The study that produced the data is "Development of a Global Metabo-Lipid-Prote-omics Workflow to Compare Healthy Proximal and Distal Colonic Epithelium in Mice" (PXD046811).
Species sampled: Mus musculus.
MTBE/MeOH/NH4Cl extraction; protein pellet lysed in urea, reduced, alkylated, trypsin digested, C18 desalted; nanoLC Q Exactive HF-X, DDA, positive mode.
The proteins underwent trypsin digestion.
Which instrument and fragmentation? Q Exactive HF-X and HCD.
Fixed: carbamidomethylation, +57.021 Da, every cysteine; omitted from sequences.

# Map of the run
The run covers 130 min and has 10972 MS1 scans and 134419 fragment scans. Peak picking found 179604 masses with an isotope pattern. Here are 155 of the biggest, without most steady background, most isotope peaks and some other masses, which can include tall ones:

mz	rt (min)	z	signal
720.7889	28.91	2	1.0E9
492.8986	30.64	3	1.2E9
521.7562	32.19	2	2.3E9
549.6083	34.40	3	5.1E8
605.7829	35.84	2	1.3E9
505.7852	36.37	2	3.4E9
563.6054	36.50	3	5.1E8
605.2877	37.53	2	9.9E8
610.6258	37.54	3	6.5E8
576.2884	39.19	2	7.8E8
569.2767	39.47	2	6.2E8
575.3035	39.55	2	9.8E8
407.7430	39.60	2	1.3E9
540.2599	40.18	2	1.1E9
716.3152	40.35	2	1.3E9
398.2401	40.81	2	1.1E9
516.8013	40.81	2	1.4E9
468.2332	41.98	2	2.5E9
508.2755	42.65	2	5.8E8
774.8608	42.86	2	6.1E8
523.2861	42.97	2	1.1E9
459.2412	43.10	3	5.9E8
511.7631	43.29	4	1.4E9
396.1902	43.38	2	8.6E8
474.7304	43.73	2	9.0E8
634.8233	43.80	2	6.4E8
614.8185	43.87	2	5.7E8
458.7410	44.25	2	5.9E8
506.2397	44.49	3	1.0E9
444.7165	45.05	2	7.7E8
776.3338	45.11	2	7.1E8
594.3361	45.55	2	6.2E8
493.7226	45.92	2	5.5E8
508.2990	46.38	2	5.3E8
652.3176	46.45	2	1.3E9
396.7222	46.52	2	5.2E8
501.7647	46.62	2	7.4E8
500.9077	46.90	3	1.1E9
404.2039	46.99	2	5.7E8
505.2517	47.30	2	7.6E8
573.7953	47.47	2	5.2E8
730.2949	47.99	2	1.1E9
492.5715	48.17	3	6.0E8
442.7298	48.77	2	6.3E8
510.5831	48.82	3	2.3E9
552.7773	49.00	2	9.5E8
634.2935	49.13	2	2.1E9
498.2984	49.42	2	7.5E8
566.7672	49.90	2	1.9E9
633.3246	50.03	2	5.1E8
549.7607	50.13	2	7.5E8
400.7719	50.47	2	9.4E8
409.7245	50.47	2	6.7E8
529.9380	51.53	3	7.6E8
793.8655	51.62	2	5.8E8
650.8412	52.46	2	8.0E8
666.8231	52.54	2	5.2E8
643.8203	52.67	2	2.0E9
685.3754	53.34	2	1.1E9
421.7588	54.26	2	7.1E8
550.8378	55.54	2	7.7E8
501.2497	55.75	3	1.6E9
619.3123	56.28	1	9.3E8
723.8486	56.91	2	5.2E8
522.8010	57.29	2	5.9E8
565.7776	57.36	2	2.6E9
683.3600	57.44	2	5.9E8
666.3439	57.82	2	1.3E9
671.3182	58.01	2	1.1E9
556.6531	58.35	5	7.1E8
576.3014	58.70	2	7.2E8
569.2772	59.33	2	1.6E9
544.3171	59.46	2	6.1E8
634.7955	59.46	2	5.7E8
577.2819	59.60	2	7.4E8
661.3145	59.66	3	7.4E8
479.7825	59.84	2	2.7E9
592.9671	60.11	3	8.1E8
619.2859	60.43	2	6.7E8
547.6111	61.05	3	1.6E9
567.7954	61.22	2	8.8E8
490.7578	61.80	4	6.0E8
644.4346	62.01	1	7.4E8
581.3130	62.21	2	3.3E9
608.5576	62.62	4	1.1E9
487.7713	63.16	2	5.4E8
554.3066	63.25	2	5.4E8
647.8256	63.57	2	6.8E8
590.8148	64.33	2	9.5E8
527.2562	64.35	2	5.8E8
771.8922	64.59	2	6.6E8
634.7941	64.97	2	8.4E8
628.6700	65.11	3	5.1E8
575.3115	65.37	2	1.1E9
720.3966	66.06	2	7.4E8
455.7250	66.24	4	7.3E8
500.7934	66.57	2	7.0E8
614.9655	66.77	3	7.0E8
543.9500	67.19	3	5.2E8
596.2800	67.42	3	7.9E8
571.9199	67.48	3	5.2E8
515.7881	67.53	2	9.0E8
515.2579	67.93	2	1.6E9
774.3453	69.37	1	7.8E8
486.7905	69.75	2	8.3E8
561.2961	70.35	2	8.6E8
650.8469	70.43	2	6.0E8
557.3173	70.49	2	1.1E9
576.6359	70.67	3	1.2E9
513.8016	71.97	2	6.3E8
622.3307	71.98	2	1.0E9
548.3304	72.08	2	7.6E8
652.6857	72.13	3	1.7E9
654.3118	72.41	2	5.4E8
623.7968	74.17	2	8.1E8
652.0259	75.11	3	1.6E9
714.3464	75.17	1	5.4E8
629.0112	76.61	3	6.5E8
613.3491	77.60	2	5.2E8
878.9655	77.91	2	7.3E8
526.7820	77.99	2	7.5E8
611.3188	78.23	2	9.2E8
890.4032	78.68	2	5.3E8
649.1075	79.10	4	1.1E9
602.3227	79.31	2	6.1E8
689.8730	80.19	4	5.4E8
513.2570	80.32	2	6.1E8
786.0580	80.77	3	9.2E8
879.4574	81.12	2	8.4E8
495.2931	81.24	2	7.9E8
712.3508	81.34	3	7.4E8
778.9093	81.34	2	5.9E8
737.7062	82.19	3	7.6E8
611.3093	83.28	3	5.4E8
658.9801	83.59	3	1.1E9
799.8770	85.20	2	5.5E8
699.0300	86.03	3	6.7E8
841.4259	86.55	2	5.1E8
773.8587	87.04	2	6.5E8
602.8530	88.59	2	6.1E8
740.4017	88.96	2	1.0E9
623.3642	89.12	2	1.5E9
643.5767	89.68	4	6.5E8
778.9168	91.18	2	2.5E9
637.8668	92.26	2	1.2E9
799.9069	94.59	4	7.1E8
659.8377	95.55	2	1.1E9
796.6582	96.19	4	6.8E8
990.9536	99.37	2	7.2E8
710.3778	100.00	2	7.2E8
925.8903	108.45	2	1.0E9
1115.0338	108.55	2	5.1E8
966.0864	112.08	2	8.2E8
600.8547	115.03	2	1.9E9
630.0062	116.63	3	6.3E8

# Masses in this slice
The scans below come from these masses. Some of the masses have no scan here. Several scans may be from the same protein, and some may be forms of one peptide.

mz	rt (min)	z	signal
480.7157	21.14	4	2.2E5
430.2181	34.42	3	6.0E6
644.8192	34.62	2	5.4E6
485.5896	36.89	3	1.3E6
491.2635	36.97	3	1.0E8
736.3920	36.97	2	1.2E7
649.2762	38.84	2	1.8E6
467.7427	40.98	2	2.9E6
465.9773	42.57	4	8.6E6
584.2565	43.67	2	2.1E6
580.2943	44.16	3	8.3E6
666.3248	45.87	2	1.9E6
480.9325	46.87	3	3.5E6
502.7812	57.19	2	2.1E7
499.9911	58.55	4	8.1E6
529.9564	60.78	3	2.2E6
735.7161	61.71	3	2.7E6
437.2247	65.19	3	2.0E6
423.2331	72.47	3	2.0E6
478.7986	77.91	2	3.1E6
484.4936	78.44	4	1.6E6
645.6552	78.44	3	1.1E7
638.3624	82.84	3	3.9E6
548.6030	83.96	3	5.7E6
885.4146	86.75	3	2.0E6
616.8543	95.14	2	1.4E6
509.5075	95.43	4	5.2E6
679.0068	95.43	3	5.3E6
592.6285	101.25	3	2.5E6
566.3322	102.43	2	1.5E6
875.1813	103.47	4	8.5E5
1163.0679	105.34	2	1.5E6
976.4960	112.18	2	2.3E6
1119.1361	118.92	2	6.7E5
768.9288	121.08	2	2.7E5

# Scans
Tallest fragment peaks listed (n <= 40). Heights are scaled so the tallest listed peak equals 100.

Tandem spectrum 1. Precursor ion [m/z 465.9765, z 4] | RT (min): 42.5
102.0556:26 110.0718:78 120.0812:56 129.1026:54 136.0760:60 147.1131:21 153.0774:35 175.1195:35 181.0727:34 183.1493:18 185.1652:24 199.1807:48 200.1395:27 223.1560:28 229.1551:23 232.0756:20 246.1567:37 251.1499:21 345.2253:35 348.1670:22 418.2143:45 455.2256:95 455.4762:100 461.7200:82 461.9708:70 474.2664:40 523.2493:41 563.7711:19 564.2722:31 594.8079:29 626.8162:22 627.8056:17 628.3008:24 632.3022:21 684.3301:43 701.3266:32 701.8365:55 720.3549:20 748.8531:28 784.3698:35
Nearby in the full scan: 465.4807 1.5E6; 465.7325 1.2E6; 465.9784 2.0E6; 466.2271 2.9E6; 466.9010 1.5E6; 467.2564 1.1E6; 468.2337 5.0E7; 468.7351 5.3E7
Matches: {"(carb)-HIAEDSDRKYEEVAR": 0.85}
Marked peaks:
102.0556	imm(E)
110.0718	imm(H)
136.0760	imm(Y)
153.0774	a1+
175.1195	y1+
181.0727	b1+
246.1567	y2+
345.2253	y3+
418.2143	y10+++
461.7200	precursor-NH3++++
461.9708	precursor-NH3++++ M+1
474.2664	y4+
523.2493	y13+++
626.8162	y10++
684.3301	y11++
748.8531	y12++
784.3698	y13++

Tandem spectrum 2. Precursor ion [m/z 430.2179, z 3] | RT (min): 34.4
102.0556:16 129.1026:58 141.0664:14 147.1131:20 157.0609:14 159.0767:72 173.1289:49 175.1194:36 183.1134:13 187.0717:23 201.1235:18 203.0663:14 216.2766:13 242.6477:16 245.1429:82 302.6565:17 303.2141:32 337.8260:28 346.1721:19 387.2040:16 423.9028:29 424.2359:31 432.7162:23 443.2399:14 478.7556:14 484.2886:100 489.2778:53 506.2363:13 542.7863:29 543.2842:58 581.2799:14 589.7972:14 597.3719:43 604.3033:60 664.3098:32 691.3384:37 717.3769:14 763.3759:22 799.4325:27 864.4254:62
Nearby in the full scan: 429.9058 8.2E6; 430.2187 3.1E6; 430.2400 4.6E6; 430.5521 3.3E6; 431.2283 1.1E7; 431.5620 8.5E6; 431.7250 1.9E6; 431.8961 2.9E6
Matches: {"DAQEKLEQAEK": 0.90}
Marked peaks:
102.0556	imm(E)
129.1026	y1-H2O+
147.1131	y1+
159.0767	a2+
187.0717	b2+
302.6565	y5++
478.7556	y8-H2O++
542.7863	y9-H2O++
543.2842	y9-NH3++
604.3033	y5+
717.3769	y6+

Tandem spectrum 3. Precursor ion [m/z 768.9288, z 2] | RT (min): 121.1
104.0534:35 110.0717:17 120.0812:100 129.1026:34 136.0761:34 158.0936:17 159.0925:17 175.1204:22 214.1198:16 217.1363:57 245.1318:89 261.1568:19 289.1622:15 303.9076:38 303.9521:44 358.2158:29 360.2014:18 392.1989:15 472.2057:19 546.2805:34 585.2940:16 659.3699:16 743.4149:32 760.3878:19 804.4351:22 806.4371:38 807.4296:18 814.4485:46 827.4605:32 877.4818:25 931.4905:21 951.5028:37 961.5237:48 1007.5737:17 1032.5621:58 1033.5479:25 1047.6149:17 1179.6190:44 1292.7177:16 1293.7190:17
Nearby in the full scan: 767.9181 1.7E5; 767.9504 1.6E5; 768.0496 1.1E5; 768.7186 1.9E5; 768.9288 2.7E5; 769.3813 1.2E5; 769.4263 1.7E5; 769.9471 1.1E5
Matches: {"MLLFAFANALAQAR": 0.90}
Marked peaks:
104.0534	imm(M)
120.0812	imm(F)
158.0936	y1-NH3+
175.1204	y1+
217.1363	a2+
245.1318	b2+
358.2158	b3+
743.4149	y7+
814.4485	y8+
961.5237	y9+
1032.5621	y10+
1179.6190	y11+
1292.7177	y12+
1293.7190	y12+ M+1
Likely also present: DRLSASSLTMESFAFLWAGGR [z=3] - y3+ 289.1622, y4+ 360.2014, y5+ 546.2805, b9+ 931.4905

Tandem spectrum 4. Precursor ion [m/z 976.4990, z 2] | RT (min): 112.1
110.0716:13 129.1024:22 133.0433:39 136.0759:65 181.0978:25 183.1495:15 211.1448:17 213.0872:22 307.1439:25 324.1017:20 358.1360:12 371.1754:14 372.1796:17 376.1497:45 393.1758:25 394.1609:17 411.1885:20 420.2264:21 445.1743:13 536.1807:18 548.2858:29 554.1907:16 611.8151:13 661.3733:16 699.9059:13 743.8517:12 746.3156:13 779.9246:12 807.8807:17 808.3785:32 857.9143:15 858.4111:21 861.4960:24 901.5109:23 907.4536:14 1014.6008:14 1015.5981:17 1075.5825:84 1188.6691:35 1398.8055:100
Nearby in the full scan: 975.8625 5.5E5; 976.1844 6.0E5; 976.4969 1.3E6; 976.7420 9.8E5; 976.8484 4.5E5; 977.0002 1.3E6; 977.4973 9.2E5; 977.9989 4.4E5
Matches: {"ETYCPLIVDSLIQLCK": 0.99}
Marked peaks:
129.1024	y1-H2O+
133.0433	imm(C(cam))
136.0759	imm(Y)
183.1495	int PL-CO
211.1448	int PL
213.0872	b2-H2O+
307.1439	y2+
324.1017	int YC
371.1754	int CPL
376.1497	b3-H2O+
394.1609	b3+
420.2264	y3+
536.1807	b4-H2O+
548.2858	y4+
554.1907	b4+
661.3733	y5+
699.9059	y12++
746.3156	b6-H2O+
779.9246	y13++
861.4960	y7+
1075.5825	y9+
1188.6691	y10+
1398.8055	y12+

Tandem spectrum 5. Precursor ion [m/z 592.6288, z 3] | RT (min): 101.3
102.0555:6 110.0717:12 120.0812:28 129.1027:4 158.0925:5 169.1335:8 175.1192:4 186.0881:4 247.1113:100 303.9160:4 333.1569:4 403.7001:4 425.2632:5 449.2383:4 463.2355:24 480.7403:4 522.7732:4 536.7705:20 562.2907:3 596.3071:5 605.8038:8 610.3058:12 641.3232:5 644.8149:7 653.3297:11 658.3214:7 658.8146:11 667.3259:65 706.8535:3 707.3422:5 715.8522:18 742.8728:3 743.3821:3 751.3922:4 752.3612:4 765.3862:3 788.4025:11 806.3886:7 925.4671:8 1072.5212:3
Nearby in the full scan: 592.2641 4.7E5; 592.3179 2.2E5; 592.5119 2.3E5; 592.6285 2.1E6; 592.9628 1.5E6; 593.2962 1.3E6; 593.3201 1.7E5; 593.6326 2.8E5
Matches: {"QDRFAGLHFFNPVPM": 0.99}
Marked peaks:
110.0717	imm(H)
120.0812	imm(F)
247.1113	y2+
463.2355	b8++
536.7705	b9++
610.3058	b10++
658.3214	b11-H2O++
658.8146	b11-NH3++
667.3259	b11++
706.8535	b12-H2O++
707.3422	b12-NH3++
715.8522	b12++
765.3862	b13++
788.4025	b7+
925.4671	b8+

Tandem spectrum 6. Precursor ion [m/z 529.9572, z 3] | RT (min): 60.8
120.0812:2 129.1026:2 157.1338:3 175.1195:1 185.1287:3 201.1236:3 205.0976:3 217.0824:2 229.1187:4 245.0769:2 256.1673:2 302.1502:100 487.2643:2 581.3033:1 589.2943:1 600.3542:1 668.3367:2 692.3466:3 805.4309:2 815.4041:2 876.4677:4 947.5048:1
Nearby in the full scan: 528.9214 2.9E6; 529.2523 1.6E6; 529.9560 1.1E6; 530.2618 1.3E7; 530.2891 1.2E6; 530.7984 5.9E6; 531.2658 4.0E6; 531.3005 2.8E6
Matches: {"LKCDTVVTAISAGPR": 0.60}
Marked peaks:
175.1195	y1+
487.2643	y5+
600.3542	y6+
Likely also present: LAALSIEESK [z=2] - b2+ 185.1287, b3+ 256.1673, y6+ 692.3466, y7+ 805.4309, y8+ 876.4677, y9+ 947.5048

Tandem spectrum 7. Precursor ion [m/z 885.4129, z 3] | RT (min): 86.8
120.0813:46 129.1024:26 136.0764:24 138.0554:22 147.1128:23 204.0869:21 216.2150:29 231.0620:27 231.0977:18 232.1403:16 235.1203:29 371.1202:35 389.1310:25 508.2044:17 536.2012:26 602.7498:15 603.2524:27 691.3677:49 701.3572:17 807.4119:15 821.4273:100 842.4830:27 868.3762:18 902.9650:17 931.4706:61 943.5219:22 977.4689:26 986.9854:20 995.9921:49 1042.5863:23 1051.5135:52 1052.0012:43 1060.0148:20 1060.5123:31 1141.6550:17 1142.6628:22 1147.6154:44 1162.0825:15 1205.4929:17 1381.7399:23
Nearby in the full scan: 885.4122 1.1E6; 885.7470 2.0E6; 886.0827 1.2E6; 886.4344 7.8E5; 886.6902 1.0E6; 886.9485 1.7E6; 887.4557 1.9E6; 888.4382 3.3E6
Matches: {"DDTGFQEGYPYPHPHTLYFLEK": 0.99}
Marked peaks:
120.0813	imm(F)
129.1024	y1-H2O+
136.0764	imm(Y)
147.1128	y1+
231.0620	b2+
235.1203	int PH
371.1202	b4-H2O+
389.1310	b4+
508.2044	a5+
536.2012	b5+
691.3677	y11++
821.4273	y13++
902.9650	y14++
931.4706	y15++
986.9854	y16-H2O++
995.9921	y16++
1051.5135	y17-NH3++
1060.0148	y17++
1060.5123	y17++ M+1
1147.6154	y9+
1162.0825	y19++
1381.7399	y11+

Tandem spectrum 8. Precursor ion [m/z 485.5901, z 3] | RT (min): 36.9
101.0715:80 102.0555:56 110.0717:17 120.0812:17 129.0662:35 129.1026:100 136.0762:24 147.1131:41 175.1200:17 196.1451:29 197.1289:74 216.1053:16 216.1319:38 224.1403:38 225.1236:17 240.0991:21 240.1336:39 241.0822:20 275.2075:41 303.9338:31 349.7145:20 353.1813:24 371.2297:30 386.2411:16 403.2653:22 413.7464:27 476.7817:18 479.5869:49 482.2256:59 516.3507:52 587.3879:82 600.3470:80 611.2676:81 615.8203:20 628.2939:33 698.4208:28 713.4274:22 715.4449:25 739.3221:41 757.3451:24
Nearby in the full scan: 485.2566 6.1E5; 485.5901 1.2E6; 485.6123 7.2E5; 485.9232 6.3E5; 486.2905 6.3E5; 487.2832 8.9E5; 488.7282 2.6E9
Matches: {"(pyro)-QLEEEQQALQKK": 0.99}
Marked peaks:
101.0715	imm(Q)
102.0555	imm(E)
129.1026	y1-H2O+
147.1131	y1+
197.1289	a2+
225.1236	b2+
275.2075	y2+
349.7145	y6-NH3++
386.2411	y3-NH3+
403.2653	y3+
413.7464	y7-NH3++
479.5869	precursor-H2O+++
516.3507	y4+
587.3879	y5+
615.8203	y10++
698.4208	y6-NH3+
715.4449	y6+

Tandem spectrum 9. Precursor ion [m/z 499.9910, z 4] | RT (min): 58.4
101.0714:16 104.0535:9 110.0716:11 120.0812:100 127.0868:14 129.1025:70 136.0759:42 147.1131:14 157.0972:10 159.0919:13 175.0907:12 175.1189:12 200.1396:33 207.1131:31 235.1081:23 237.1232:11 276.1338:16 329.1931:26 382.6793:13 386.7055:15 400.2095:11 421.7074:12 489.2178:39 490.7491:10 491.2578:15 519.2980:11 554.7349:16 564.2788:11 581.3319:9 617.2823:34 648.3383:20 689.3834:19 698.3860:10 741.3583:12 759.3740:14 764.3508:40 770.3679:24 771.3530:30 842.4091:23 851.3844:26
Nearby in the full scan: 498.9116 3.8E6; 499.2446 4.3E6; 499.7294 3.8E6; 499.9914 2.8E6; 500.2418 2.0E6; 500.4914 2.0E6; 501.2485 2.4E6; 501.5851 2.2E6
Matches: {"AMKDEEKM(ox)ELQEMQLK": 0.60, "AM(ox)KDEEKMELQEMQLK": 0.30}
Marked peaks (first sequence):
101.0714	imm(Q)
104.0535	imm(M)
129.1025	y1-H2O+
147.1131	y1+
175.0907	a2+
519.2980	y4+
554.7349	b9++
648.3383	y5+
759.3740	y6-NH3+

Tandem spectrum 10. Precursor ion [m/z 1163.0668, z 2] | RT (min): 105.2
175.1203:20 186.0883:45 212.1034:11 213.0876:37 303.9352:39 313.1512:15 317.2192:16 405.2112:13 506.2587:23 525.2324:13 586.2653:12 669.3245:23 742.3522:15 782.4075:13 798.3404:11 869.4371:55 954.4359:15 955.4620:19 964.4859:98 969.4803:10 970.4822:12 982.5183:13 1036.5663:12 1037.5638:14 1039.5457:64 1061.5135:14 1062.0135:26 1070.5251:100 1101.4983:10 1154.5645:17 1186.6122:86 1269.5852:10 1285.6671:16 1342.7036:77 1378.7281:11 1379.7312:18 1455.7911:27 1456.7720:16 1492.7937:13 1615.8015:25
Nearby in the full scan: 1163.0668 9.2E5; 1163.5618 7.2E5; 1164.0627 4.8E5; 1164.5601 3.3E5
Matches: {"ANPDPNTCLGVFGLSLYTTER": 0.99}
Marked peaks:
175.1203	y1+
186.0883	b2+
212.1034	int NP
213.0876	int PD
313.1512	int PNT
405.2112	y3+
506.2587	y4+
525.2324	int PDPNT
586.2653	int PNTCL
669.3245	y5+
782.4075	y6+
869.4371	y7+
964.4859	y17++
982.5183	y8+
1039.5457	y9+
1061.5135	y19-H2O++
1062.0135	y19-NH3++
1070.5251	y19++
1154.5645	precursor-NH3++
1186.6122	y10+
1342.7036	y12+
1455.7911	y13+

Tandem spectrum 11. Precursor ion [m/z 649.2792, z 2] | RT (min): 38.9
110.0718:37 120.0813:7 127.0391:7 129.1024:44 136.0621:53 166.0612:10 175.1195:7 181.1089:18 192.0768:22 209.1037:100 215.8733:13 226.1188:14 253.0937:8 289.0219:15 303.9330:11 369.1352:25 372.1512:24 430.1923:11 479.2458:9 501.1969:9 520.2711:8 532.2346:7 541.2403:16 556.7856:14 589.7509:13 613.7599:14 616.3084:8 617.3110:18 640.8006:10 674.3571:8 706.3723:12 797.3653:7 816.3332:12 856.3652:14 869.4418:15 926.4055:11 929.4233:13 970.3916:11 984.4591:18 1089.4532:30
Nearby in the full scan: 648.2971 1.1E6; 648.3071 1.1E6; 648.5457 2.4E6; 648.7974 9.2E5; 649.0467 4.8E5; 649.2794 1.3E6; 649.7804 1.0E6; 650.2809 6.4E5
Matches: {"SEPQMDSNYAR": 0.90}
Marked peaks:
175.1195	y1+
532.2346	y9-H2O++
541.2403	y9++
856.3652	y7+

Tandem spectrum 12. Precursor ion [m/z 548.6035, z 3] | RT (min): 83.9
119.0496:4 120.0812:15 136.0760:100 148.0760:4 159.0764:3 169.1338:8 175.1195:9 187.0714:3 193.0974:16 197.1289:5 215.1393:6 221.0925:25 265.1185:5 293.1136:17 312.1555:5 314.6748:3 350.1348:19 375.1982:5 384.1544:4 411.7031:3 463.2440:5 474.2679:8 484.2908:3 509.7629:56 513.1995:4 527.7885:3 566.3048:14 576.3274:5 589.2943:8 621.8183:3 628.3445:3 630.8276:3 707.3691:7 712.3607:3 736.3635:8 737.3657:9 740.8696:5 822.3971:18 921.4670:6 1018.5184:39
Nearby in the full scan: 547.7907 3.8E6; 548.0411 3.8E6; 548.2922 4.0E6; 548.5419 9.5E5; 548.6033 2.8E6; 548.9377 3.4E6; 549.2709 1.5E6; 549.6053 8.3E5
Matches: {"YGYEIPVDMLCKR": 0.99}
Marked peaks:
136.0760	imm(Y)
169.1338	int PV-CO
175.1195	y1+
193.0974	a2+
197.1289	int PV
221.0925	b2+
265.1185	int YE-CO
293.1136	int YE
312.1555	int PVD
350.1348	int GYE
384.1544	b3+
411.7031	y6++
463.2440	y3+
509.7629	y8++
513.1995	b4+
566.3048	y9++
576.3274	y4+
621.8183	y10-H2O++
630.8276	y10++
707.3691	y5+
712.3607	y11++
740.8696	y12++
822.3971	b7+
921.4670	y7+
1018.5184	y8+
Likely also present: LRKDDPLTNLNTAFDVAER [z=4] - y3+ 375.1982, y4+ 474.2679, y5+ 589.2943, b5+ 628.3445, y6+ 736.3635

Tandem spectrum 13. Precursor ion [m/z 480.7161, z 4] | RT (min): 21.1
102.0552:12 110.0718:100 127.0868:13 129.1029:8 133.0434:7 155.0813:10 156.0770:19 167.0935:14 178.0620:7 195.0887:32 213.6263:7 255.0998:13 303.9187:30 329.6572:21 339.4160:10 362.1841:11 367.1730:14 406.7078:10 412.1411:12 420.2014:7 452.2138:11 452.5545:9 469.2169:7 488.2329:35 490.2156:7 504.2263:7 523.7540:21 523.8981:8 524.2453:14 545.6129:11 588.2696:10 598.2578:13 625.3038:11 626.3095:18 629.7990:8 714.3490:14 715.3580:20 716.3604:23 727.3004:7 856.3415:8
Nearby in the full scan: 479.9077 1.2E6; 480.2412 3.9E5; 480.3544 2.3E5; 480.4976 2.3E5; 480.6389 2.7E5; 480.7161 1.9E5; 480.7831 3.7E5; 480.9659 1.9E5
Matches: {"EGSRGEEEAGQEEGGSRR": 0.60}
Marked peaks:
102.0552	a1+
469.2169	b5-H2O+
488.2329	y9++
523.7540	y10++
588.2696	y11++
598.2578	b6-H2O+
727.3004	b7-H2O+
856.3415	b8-H2O+

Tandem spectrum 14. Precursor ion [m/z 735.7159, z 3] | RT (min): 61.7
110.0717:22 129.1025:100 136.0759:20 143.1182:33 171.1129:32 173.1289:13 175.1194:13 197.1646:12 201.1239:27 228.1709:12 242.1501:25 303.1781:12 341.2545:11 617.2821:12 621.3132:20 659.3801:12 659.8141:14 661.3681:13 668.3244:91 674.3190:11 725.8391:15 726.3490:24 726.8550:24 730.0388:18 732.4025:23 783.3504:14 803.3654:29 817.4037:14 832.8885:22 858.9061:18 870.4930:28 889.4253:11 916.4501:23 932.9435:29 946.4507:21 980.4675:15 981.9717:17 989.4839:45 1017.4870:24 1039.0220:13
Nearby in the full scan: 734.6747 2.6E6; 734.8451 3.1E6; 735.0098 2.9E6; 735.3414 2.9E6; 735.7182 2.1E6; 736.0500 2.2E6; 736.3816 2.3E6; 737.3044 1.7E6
Matches: {"KVLSLVDDPANHIENQEQR": 0.99}
Marked peaks:
110.0717	imm(H)
173.1289	int LS-CO
175.1194	y1+
201.1239	int LS
228.1709	b2+
303.1781	y2+
341.2545	b3+
659.8141	y11-NH3++
668.3244	y11++
674.3190	y5+
725.8391	y12++
730.0388	precursor-NH3+++
783.3504	y13++
803.3654	y6+
832.8885	y14++
870.4930	b8+
889.4253	y15++
916.4501	y7+
932.9435	y16++
989.4839	y17++
1039.0220	y18++

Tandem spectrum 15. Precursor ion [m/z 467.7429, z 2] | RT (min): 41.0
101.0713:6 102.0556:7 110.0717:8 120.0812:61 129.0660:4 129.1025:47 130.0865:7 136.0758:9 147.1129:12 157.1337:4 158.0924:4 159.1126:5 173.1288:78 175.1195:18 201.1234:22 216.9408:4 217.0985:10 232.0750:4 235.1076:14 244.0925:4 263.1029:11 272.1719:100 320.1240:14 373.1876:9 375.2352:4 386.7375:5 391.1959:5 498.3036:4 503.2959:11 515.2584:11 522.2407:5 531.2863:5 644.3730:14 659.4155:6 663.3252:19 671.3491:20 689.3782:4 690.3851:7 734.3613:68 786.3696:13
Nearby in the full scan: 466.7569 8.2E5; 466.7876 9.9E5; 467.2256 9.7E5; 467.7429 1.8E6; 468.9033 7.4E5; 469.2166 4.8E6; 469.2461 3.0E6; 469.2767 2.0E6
Matches: {"SIACQLSR": 0.99}
Marked peaks:
101.0713	imm(Q)
158.0924	y1-NH3+
173.1288	a2+
175.1195	y1+
201.1234	b2+
375.2352	y3+
503.2959	y4+
663.3252	y5+
734.3613	y6+
Likely also present: FDGVQDPR [z=2] - b2+ 263.1029, y2+ 272.1719, b3+ 320.1240, y4+ 515.2584, y6+ 671.3491, y7+ 786.3696

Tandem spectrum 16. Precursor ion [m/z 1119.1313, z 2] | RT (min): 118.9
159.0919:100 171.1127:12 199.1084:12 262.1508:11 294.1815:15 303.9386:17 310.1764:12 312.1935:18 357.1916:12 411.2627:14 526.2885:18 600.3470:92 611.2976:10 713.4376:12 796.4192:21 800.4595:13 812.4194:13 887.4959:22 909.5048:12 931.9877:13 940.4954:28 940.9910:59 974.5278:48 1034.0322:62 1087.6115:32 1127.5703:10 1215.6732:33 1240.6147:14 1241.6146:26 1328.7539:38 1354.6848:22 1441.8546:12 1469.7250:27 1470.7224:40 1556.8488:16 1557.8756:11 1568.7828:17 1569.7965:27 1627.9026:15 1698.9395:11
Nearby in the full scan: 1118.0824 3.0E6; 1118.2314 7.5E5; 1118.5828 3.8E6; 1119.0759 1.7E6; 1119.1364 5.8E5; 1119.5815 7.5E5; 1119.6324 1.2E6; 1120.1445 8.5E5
Matches: {"LLGPSAAADILQLSSSLPLQSR": 0.99}
Marked peaks:
262.1508	y2+
411.2627	int SLPL
600.3470	y5+
713.4376	y6+
796.4192	b9+
800.4595	y7+
887.4959	y8+
909.5048	b10+
974.5278	y9+
1087.6115	y10+
1215.6732	y11+
1328.7539	y12+
1627.9026	y15+
1698.9395	y16+

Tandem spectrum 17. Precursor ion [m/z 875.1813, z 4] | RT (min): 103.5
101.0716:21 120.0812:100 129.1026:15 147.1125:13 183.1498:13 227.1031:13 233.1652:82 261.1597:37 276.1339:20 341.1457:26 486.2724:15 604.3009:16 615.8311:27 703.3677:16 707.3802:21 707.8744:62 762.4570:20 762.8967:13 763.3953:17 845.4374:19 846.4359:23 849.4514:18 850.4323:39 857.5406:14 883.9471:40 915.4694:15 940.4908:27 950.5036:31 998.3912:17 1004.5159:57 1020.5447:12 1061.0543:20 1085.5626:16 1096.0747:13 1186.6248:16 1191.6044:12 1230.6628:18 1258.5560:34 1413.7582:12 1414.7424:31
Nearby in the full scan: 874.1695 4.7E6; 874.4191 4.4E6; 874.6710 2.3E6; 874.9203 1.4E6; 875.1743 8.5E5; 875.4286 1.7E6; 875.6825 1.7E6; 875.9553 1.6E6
Matches: {"FILDGWHEMEPENPLFQPSPSMN(deam)NLVAQKK": 0.25, "FILDGWHEMEPENPLFQPSPSMNN(deam)LVAQKK": 0.25}
Marked peaks (first sequence):
101.0716	imm(Q)
120.0812	imm(F)
129.1026	y1-H2O+
147.1125	y1+
227.1031	int EP
233.1652	a2+
261.1597	b2+
276.1339	int FQ
341.1457	int PEN
486.2724	int PLFQ
615.8311	y11++
707.8744	y13++
762.8967	y14-H2O++
763.3953	y14-NH3++
845.4374	y15++
950.5036	y17++
1230.6628	y11+
1258.5560	b10+
1414.7424	y13+

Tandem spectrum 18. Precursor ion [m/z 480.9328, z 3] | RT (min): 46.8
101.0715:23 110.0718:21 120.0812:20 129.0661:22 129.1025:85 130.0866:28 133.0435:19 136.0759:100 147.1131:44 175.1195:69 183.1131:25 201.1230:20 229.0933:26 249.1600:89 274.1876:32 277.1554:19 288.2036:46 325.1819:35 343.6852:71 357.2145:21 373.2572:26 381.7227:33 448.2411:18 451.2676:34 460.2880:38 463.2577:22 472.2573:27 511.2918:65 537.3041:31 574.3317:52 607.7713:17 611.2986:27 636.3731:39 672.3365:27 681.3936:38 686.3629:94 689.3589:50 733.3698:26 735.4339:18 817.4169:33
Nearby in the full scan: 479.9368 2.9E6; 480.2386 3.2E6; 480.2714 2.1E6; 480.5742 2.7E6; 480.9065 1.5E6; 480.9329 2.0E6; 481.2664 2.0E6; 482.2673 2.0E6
Matches: {"DLLPNKATDQAVR": 0.70}
Marked peaks:
101.0715	imm(Q)
175.1195	y1+
201.1230	a2+
274.1876	y2+
672.3365	y6-NH3+
681.3936	b6+
689.3589	y6+

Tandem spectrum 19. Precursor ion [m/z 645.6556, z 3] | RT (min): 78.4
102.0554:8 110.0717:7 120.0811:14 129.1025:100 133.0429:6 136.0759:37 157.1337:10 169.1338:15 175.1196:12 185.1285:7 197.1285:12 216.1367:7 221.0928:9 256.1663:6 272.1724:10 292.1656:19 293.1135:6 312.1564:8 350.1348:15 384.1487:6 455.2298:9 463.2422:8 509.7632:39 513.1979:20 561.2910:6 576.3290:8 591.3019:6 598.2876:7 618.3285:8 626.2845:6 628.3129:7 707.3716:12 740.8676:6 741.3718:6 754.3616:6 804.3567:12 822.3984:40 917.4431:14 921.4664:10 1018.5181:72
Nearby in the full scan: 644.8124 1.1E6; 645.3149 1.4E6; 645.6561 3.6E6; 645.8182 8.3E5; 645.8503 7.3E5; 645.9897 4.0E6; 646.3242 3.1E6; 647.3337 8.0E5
Against scan 12, the neutral mass is about 291.16 Da heavier. Recurring here: scan 12's y1+, y3+, y4+, y5+, y7+, y8+, y8++ and y12++. Moved by the same mass: scan 12's b4+ to 804.3567 (b6+ here).
Matches: {"YKYGYEIPVDMLCKR": 0.99}
Marked peaks:
102.0554	imm(E)
133.0429	imm(C(cam))
136.0759	imm(Y)
169.1338	int PV-CO
175.1196	y1+
197.1285	int PV
221.0928	int YG
292.1656	b2+
293.1135	int YE
312.1564	int PVD
350.1348	int GYE
455.2298	b3+
463.2422	y3+
509.7632	y8++
513.1979	int YGYE
576.3290	y4+
591.3019	y14+++
707.3716	y5+
740.8676	y12++
741.3718	y12++ M+1
804.3567	b6+
822.3984	y6+
917.4431	b7+
921.4664	y7+
1018.5181	y8+

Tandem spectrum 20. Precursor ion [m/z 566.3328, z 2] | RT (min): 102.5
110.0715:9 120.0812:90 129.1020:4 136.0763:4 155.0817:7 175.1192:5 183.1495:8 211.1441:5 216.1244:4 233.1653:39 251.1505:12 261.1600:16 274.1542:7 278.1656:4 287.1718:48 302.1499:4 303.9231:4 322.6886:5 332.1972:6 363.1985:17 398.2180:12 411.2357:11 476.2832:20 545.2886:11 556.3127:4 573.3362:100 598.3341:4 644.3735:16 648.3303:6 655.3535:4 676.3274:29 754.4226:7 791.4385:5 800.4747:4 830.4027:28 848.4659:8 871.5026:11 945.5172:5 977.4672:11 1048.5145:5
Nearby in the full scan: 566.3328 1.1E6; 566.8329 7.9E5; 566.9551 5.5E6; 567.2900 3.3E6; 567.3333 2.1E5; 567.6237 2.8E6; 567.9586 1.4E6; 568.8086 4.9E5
Matches: {"FLALYLHGVV": 0.90}
Marked peaks:
110.0715	imm(H)
120.0812	imm(F)
136.0763	imm(Y)
233.1653	a2+
261.1600	b2+
332.1972	b3+
411.2357	y4+
800.4747	y7+
871.5026	y8+

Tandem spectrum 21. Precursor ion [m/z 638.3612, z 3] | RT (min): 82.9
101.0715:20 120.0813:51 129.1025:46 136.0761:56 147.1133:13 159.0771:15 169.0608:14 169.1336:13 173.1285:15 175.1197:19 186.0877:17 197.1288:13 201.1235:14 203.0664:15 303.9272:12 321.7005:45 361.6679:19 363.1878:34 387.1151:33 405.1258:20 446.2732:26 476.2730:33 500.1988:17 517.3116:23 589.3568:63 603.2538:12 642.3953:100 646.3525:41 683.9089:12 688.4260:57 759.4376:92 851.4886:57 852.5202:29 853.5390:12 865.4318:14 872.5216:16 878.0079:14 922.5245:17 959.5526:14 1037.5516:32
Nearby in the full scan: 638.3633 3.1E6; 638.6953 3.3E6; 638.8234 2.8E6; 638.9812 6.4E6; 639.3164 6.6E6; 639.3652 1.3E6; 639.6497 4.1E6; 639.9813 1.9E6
Matches: {"GTSSTILSAKDPLPVIASR": 0.90}
Marked peaks:
159.0771	b2+
175.1197	y1+
321.7005	y6++
446.2732	y4+
642.3953	y6+
683.9089	y13++
878.0079	y17++
Likely also present: GQKCEFQDAYVLLSEK [z=3] - y1+ 147.1133, b2+ 186.0877, y3+ 363.1878, y4+ 476.2730, y5+ 589.3568, b5+ 603.2538, y6+ 688.4260, y7+ 851.4886, y8+ 922.5245, y9+ 1037.5516

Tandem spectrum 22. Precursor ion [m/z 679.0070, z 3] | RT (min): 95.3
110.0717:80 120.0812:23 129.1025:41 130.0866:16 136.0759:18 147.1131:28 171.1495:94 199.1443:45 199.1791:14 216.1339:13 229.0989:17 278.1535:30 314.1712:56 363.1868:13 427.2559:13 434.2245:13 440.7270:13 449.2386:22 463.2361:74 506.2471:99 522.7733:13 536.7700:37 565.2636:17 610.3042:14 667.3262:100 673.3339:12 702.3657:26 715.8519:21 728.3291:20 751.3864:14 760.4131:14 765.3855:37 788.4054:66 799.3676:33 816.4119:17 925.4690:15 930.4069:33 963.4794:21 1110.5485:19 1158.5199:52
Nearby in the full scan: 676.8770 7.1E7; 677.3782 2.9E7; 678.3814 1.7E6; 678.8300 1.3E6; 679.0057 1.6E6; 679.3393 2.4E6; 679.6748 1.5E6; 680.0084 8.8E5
Relative to scan 5, the neutral mass is about 259.13 Da heavier. Shared peaks include scan 5's b7+, b8+, b8++, b9++, b10++, b11++, b12++ and b13++. Shifted by that mass: scan 5's y2+ to 506.2471 (y4+ here).
Matches: {"QDRFAGLHFFNPVPMMK": 0.99}
Marked peaks:
110.0717	imm(H)
120.0812	imm(F)
129.1025	y1-H2O+
130.0866	y1-NH3+
147.1131	y1+
229.0989	int PM
278.1535	y2+
463.2361	b8++
506.2471	y4+
536.7700	b9++
610.3042	b10++
667.3262	b11++
673.3339	precursor-NH3+++
702.3657	y6+
715.8519	b12++
760.4131	a7+
765.3855	b13++
788.4054	b7+
816.4119	y7+
925.4690	b8+
963.4794	y8+
1110.5485	y9+
Likely also present: VVDLMAYMASKE [z=2] - b2+ 199.1443, b3+ 314.1712, y3+ 363.1868, b4+ 427.2559, y4+ 434.2245, y5+ 565.2636, y6+ 728.3291, y7+ 799.3676, y8+ 930.4069, y10+ 1158.5199

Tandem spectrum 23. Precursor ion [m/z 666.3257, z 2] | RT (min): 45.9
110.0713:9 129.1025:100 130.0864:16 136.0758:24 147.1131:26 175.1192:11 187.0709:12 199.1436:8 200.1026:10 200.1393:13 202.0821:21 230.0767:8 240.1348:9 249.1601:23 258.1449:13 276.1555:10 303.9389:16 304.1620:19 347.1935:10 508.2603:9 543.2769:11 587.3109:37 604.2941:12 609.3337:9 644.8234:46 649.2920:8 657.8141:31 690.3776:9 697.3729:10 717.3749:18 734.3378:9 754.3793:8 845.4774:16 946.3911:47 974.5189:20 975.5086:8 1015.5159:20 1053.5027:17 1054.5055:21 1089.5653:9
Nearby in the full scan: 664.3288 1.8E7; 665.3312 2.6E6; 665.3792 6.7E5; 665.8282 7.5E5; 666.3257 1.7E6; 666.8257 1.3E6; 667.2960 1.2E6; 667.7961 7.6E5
Relative to scan 2, the neutral mass is about 43.00 Da heavier. The peaks in common include that scan's y1+, y5+ and y6+. Moved by the same mass: scan 2's b2+ to 230.0767.
Matches: {"(carb)-DAQEKLEQAEK": 0.85}
Marked peaks:
129.1025	y1-H2O+
130.0864	y1-NH3+
147.1131	y1+
202.0821	a2+
230.0767	b2+
258.1449	y2-H2O+
276.1555	y2+
347.1935	y3+
543.2769	y9-NH3++
587.3109	y10++
604.2941	y5+
657.8141	precursor-NH3++
717.3749	y6+
845.4774	y7+
974.5189	y8+

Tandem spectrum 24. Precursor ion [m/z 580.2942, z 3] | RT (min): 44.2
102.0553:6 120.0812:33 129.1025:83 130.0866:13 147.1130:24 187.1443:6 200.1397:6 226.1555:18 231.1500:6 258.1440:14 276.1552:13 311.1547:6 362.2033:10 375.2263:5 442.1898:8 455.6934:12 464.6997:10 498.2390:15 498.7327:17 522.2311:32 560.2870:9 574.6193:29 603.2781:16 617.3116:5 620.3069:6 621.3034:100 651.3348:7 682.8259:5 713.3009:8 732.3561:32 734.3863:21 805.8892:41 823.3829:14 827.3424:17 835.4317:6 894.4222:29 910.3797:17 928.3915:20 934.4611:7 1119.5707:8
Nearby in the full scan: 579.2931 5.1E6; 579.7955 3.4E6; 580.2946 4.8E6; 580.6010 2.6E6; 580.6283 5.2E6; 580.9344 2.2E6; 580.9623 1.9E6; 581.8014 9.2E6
Matches: {"KFTENPKAGDEFVEK": 0.99}
Marked peaks:
102.0553	imm(E)
120.0812	imm(F)
129.1025	y1-H2O+
130.0866	y1-NH3+
147.1130	y1+
200.1397	int KA
226.1555	int PK
258.1440	y2-H2O+
276.1552	y2+
375.2263	y3+
560.2870	y10++
574.6193	precursor-NH3+++
603.2781	b5-NH3+
617.3116	y11++
620.3069	b5+
651.3348	y5+
682.8259	b12++
732.3561	b13++
805.8892	y14++
823.3829	y7+
894.4222	y8+
1119.5707	y10+

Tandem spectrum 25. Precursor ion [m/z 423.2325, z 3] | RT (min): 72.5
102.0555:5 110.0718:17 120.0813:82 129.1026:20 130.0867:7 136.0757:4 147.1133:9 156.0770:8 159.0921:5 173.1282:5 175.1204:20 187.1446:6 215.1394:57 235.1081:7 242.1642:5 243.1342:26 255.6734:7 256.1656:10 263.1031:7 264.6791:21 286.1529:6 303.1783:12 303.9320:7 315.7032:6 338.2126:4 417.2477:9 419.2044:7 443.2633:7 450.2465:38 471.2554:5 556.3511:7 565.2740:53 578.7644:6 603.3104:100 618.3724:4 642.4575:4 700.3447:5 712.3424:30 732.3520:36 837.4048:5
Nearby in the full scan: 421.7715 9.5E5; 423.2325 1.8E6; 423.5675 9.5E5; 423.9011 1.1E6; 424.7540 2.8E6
Matches: {"LKNSLFDFQR": 0.99}
Marked peaks:
120.0813	imm(F)
175.1204	y1+
286.1529	y2-NH3+
303.1783	y2+
443.2633	b4+
450.2465	y3+
556.3511	b5+
565.2740	y4+
712.3424	y5+

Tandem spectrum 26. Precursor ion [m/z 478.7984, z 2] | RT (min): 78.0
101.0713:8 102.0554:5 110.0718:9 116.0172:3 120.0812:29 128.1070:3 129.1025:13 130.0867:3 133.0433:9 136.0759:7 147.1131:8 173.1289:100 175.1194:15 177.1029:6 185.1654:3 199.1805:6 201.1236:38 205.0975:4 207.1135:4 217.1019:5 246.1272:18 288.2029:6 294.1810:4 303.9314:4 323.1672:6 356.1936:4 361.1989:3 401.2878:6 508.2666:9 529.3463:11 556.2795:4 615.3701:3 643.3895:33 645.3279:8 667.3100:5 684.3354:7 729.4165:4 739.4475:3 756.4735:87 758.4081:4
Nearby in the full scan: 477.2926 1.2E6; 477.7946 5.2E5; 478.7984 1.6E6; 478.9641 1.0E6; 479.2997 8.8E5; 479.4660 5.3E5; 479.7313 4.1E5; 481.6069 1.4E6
Matches: {"TVLNQILR": 0.99}
Marked peaks:
101.0713	imm(Q)
173.1289	a2+
175.1194	y1+
201.1236	b2+
288.2029	y2+
356.1936	int LNQ
401.2878	y3+
529.3463	y4+
643.3895	y5+
739.4475	y6-NH3+
756.4735	y6+

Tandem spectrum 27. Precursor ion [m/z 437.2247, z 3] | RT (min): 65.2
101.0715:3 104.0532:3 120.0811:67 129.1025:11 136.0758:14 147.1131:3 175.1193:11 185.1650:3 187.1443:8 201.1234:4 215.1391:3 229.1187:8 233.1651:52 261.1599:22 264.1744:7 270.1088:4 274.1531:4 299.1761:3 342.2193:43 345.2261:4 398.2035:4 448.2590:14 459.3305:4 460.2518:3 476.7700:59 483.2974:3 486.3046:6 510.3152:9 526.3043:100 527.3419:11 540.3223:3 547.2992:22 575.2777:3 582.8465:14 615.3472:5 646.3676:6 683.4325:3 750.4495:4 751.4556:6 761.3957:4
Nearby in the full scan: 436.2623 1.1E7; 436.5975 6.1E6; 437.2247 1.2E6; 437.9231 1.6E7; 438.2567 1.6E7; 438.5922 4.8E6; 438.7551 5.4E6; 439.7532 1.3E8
Matches: {"KNTIMFDDIGR": 0.90}
Marked peaks:
104.0532	imm(M)
120.0811	imm(F)
175.1193	y1+
345.2261	y3+
460.2518	y4+
575.2777	y5+

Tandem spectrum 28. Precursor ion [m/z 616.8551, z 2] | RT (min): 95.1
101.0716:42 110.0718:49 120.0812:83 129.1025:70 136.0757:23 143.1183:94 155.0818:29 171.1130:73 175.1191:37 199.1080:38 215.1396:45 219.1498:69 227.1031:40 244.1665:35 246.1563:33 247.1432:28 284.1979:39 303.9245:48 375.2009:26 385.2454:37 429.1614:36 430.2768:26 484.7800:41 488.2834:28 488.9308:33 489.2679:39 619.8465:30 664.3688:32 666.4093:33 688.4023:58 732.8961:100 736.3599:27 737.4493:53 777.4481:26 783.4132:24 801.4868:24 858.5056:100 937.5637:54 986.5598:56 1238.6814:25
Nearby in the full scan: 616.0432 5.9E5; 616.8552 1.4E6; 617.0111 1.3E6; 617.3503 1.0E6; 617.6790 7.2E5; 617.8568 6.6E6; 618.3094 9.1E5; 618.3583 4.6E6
Matches: {"VFQGLSLLEAR": 0.99}
Marked peaks:
101.0716	imm(Q)
120.0812	imm(F)
175.1191	y1+
219.1498	a2+
246.1563	y2+
247.1432	b2+
375.2009	b3+
484.7800	y9-H2O++
488.2834	y4+
688.4023	y6+
801.4868	y7+
858.5056	b8+
986.5598	y9+
Likely also present: GLLTPESDVSIAHVLAAR [z=3] - b2+ 171.1130, b3+ 284.1979, b4+ 385.2454, y4+ 430.2768, y6+ 666.4093, y9+ 937.5637, y12+ 1238.6814

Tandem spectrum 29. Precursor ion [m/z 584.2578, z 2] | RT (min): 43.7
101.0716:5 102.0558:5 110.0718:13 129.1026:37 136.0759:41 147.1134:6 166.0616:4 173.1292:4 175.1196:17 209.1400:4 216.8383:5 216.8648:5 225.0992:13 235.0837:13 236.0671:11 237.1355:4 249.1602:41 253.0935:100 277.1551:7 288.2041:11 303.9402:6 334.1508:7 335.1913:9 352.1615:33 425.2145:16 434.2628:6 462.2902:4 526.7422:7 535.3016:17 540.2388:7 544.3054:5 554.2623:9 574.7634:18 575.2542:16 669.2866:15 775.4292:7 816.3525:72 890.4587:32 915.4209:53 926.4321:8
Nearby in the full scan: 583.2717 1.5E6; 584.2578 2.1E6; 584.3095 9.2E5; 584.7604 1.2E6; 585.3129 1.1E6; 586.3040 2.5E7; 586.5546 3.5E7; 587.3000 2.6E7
Matches: {"DHVFEDSYR": 0.99}
Marked peaks:
102.0558	imm(E)
110.0718	imm(H)
136.0759	imm(Y)
175.1196	y1+
209.1400	int HV-CO
225.0992	a2+
235.0837	b2-H2O+
237.1355	int HV
253.0935	b2+
334.1508	b3-H2O+
352.1615	b3+
425.2145	y3+
526.7422	y8++
540.2388	y4+
575.2542	precursor-H2O++
669.2866	y5+
816.3525	y6+
915.4209	y7+

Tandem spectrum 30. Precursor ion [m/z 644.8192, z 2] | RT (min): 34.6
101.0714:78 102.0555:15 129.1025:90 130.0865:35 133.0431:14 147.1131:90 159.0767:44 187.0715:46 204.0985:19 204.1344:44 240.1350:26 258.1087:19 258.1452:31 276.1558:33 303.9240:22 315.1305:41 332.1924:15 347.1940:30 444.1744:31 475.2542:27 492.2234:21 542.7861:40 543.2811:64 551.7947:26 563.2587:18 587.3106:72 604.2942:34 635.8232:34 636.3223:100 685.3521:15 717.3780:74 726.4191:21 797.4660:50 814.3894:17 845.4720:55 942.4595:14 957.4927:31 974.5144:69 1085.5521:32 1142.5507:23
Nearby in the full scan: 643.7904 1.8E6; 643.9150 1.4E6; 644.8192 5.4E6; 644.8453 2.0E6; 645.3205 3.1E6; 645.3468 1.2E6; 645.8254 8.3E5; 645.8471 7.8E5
Same neutral mass as scan 2, at another charge and at about the same time. Recurring here: scan 2's b2+, y1+, y5+ and y6+.
Matches: {"DAQEKLEQAEK": 0.90}
Marked peaks:
101.0714	imm(Q)
102.0555	imm(E)
129.1025	y1-H2O+
130.0865	y1-NH3+
147.1131	y1+
159.0767	a2+
187.0715	b2+
258.1087	int QE
258.1452	y2-H2O+
276.1558	y2+
315.1305	b3+
347.1940	y3+
444.1744	b4+
475.2542	y4+
542.7861	y9-H2O++
543.2811	y9-NH3++
551.7947	y9++
563.2587	b10-NH3++
587.3106	y10++
604.2942	y5+
635.8232	precursor-H2O++
685.3521	b6+
717.3780	y6+
814.3894	b7+
845.4720	y7+
942.4595	b8+
957.4927	y8-NH3+
974.5144	y8+
1085.5521	y9-NH3+
1142.5507	b10+

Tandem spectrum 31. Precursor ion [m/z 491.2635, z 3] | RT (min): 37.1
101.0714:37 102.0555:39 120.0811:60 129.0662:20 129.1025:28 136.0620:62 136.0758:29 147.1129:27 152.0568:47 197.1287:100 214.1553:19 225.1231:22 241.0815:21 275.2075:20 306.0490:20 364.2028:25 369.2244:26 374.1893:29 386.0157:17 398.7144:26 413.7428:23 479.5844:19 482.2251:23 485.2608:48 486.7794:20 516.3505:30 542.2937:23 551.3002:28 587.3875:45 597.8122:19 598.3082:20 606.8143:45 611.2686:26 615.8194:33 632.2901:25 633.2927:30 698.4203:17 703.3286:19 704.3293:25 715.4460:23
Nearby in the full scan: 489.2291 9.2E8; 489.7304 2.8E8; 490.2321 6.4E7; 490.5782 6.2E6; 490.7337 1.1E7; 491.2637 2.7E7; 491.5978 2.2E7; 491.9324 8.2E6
Against scan 8, the neutral mass is about 17.02 Da heavier. Shared peaks include that scan's y1+, y2+, y4+, y5+, y6+ and y10++.
Matches: {"QLEEEQQALQKK": 0.99}
Marked peaks:
101.0714	a1+
102.0555	imm(E)
129.1025	y1-H2O+
147.1129	y1+
214.1553	a2+
225.1231	b2-NH3+
275.2075	y2+
413.7428	y7-NH3++
482.2251	b4-H2O+
485.2608	precursor-H2O+++
486.7794	y8++
516.3505	y4+
542.2937	y9-H2O++
551.3002	y9++
587.3875	y5+
606.8143	y10-H2O++
611.2686	b5-H2O+
615.8194	y10++
698.4203	y6-NH3+
715.4460	y6+

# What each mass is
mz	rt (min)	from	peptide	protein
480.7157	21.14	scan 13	EGSRGEEEAGQEEGGSRR (uncertain)	Huwe1, if the peptide is right
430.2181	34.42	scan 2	DAQEKLEQAEK	Tpm2
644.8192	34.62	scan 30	DAQEKLEQAEK	Tpm2
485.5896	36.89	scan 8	(pyro)-QLEEEQQALQKK	Tpm2
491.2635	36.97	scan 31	QLEEEQQALQKK	Tpm2
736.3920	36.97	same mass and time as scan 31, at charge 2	QLEEEQQALQKK	Tpm2
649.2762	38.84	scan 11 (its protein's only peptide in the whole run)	SEPQMDSNYAR	Mrtfb (rests on one peptide)
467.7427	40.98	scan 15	SIACQLSR	Rars2
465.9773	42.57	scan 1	(carb)-HIAEDSDRKYEEVAR	Tpm2
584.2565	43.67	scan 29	DHVFEDSYR	Huwe1
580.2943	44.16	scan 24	KFTENPKAGDEFVEK	Hadh
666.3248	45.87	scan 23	(carb)-DAQEKLEQAEK	Tpm2
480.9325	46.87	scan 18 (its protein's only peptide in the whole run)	DLLPNKATDQAVR (uncertain)	Edn1, if the peptide is right (rests on one peptide)
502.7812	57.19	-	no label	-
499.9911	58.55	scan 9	AMKDEEKM(ox)ELQEMQLK (site uncertain)	Tpm2
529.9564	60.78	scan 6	LKCDTVVTAISAGPR (uncertain)	Rars2, if the peptide is right
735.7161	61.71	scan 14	KVLSLVDDPANHIENQEQR	Mrpl37
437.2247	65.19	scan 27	KNTIMFDDIGR	Ublcp1
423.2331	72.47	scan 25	LKNSLFDFQR	Fga
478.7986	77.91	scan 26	TVLNQILR	Huwe1
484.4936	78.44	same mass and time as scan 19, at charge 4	YKYGYEIPVDMLCKR	Psma6
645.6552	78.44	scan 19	YKYGYEIPVDMLCKR	Psma6
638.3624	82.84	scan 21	GTSSTILSAKDPLPVIASR	Mrpl37
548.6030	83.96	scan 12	YGYEIPVDMLCKR	Psma6
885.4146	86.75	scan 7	DDTGFQEGYPYPHPHTLYFLEK	Mrpl37
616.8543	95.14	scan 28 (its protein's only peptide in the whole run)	VFQGLSLLEAR	Grpel2 (rests on one peptide)
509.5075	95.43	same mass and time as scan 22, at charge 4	QDRFAGLHFFNPVPMMK	Hadh
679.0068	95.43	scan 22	QDRFAGLHFFNPVPMMK	Hadh
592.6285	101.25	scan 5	QDRFAGLHFFNPVPM	Hadh
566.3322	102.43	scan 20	FLALYLHGVV	Mrpl37
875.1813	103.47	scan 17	FILDGWHEMEPENPLFQPSPSMN(deam)NLVAQKK (only a guess)	Hadh, if the peptide is right
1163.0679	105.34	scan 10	ANPDPNTCLGVFGLSLYTTER	Tra2a
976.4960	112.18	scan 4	ETYCPLIVDSLIQLCK	Mrpl37
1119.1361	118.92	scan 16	LLGPSAAADILQLSSSLPLQSR	Huwe1
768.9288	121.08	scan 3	MLLFAFANALAQAR	Mrpl37

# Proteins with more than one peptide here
- Scans 1, 2, 8, 9, 23, 30 and 31: 4 peptides of Tropomyosin beta chain (Tpm2, P58774). These scans cover residues 38-49, 66-76, 134-149 and 153-167 of its 284 residues.
- Scans 3, 4, 7, 14, 20 and 21: 6 peptides of Large ribosomal subunit protein mL37 (Mrpl37, Q921S7). These scans cover residues 135-153, 174-189, 224-242, 275-296, 313-326 and 414-423 of its 423 residues.
- Scans 5, 22 and 24: 3 peptides of Hydroxyacyl-coenzyme A dehydrogenase, mitochondrial (Hadh, Q61425). These scans cover residues 81-95 and 163-179 of its 314 residues. Scan 17 may belong here too.
- Scans 12 and 19: 2 peptides of Proteasome subunit alpha type-6 (Psma6, Q9QUM9). These scans cover residues 103-117 of its 246 residues.
- Scans 16, 26 and 29: 3 peptides of E3 ubiquitin-protein ligase HUWE1 (Huwe1, Q7TMY8). These scans cover residues 2580-2601, 3967-3974 and 4027-4035 of its 4377 residues. Scan 13 may belong here too.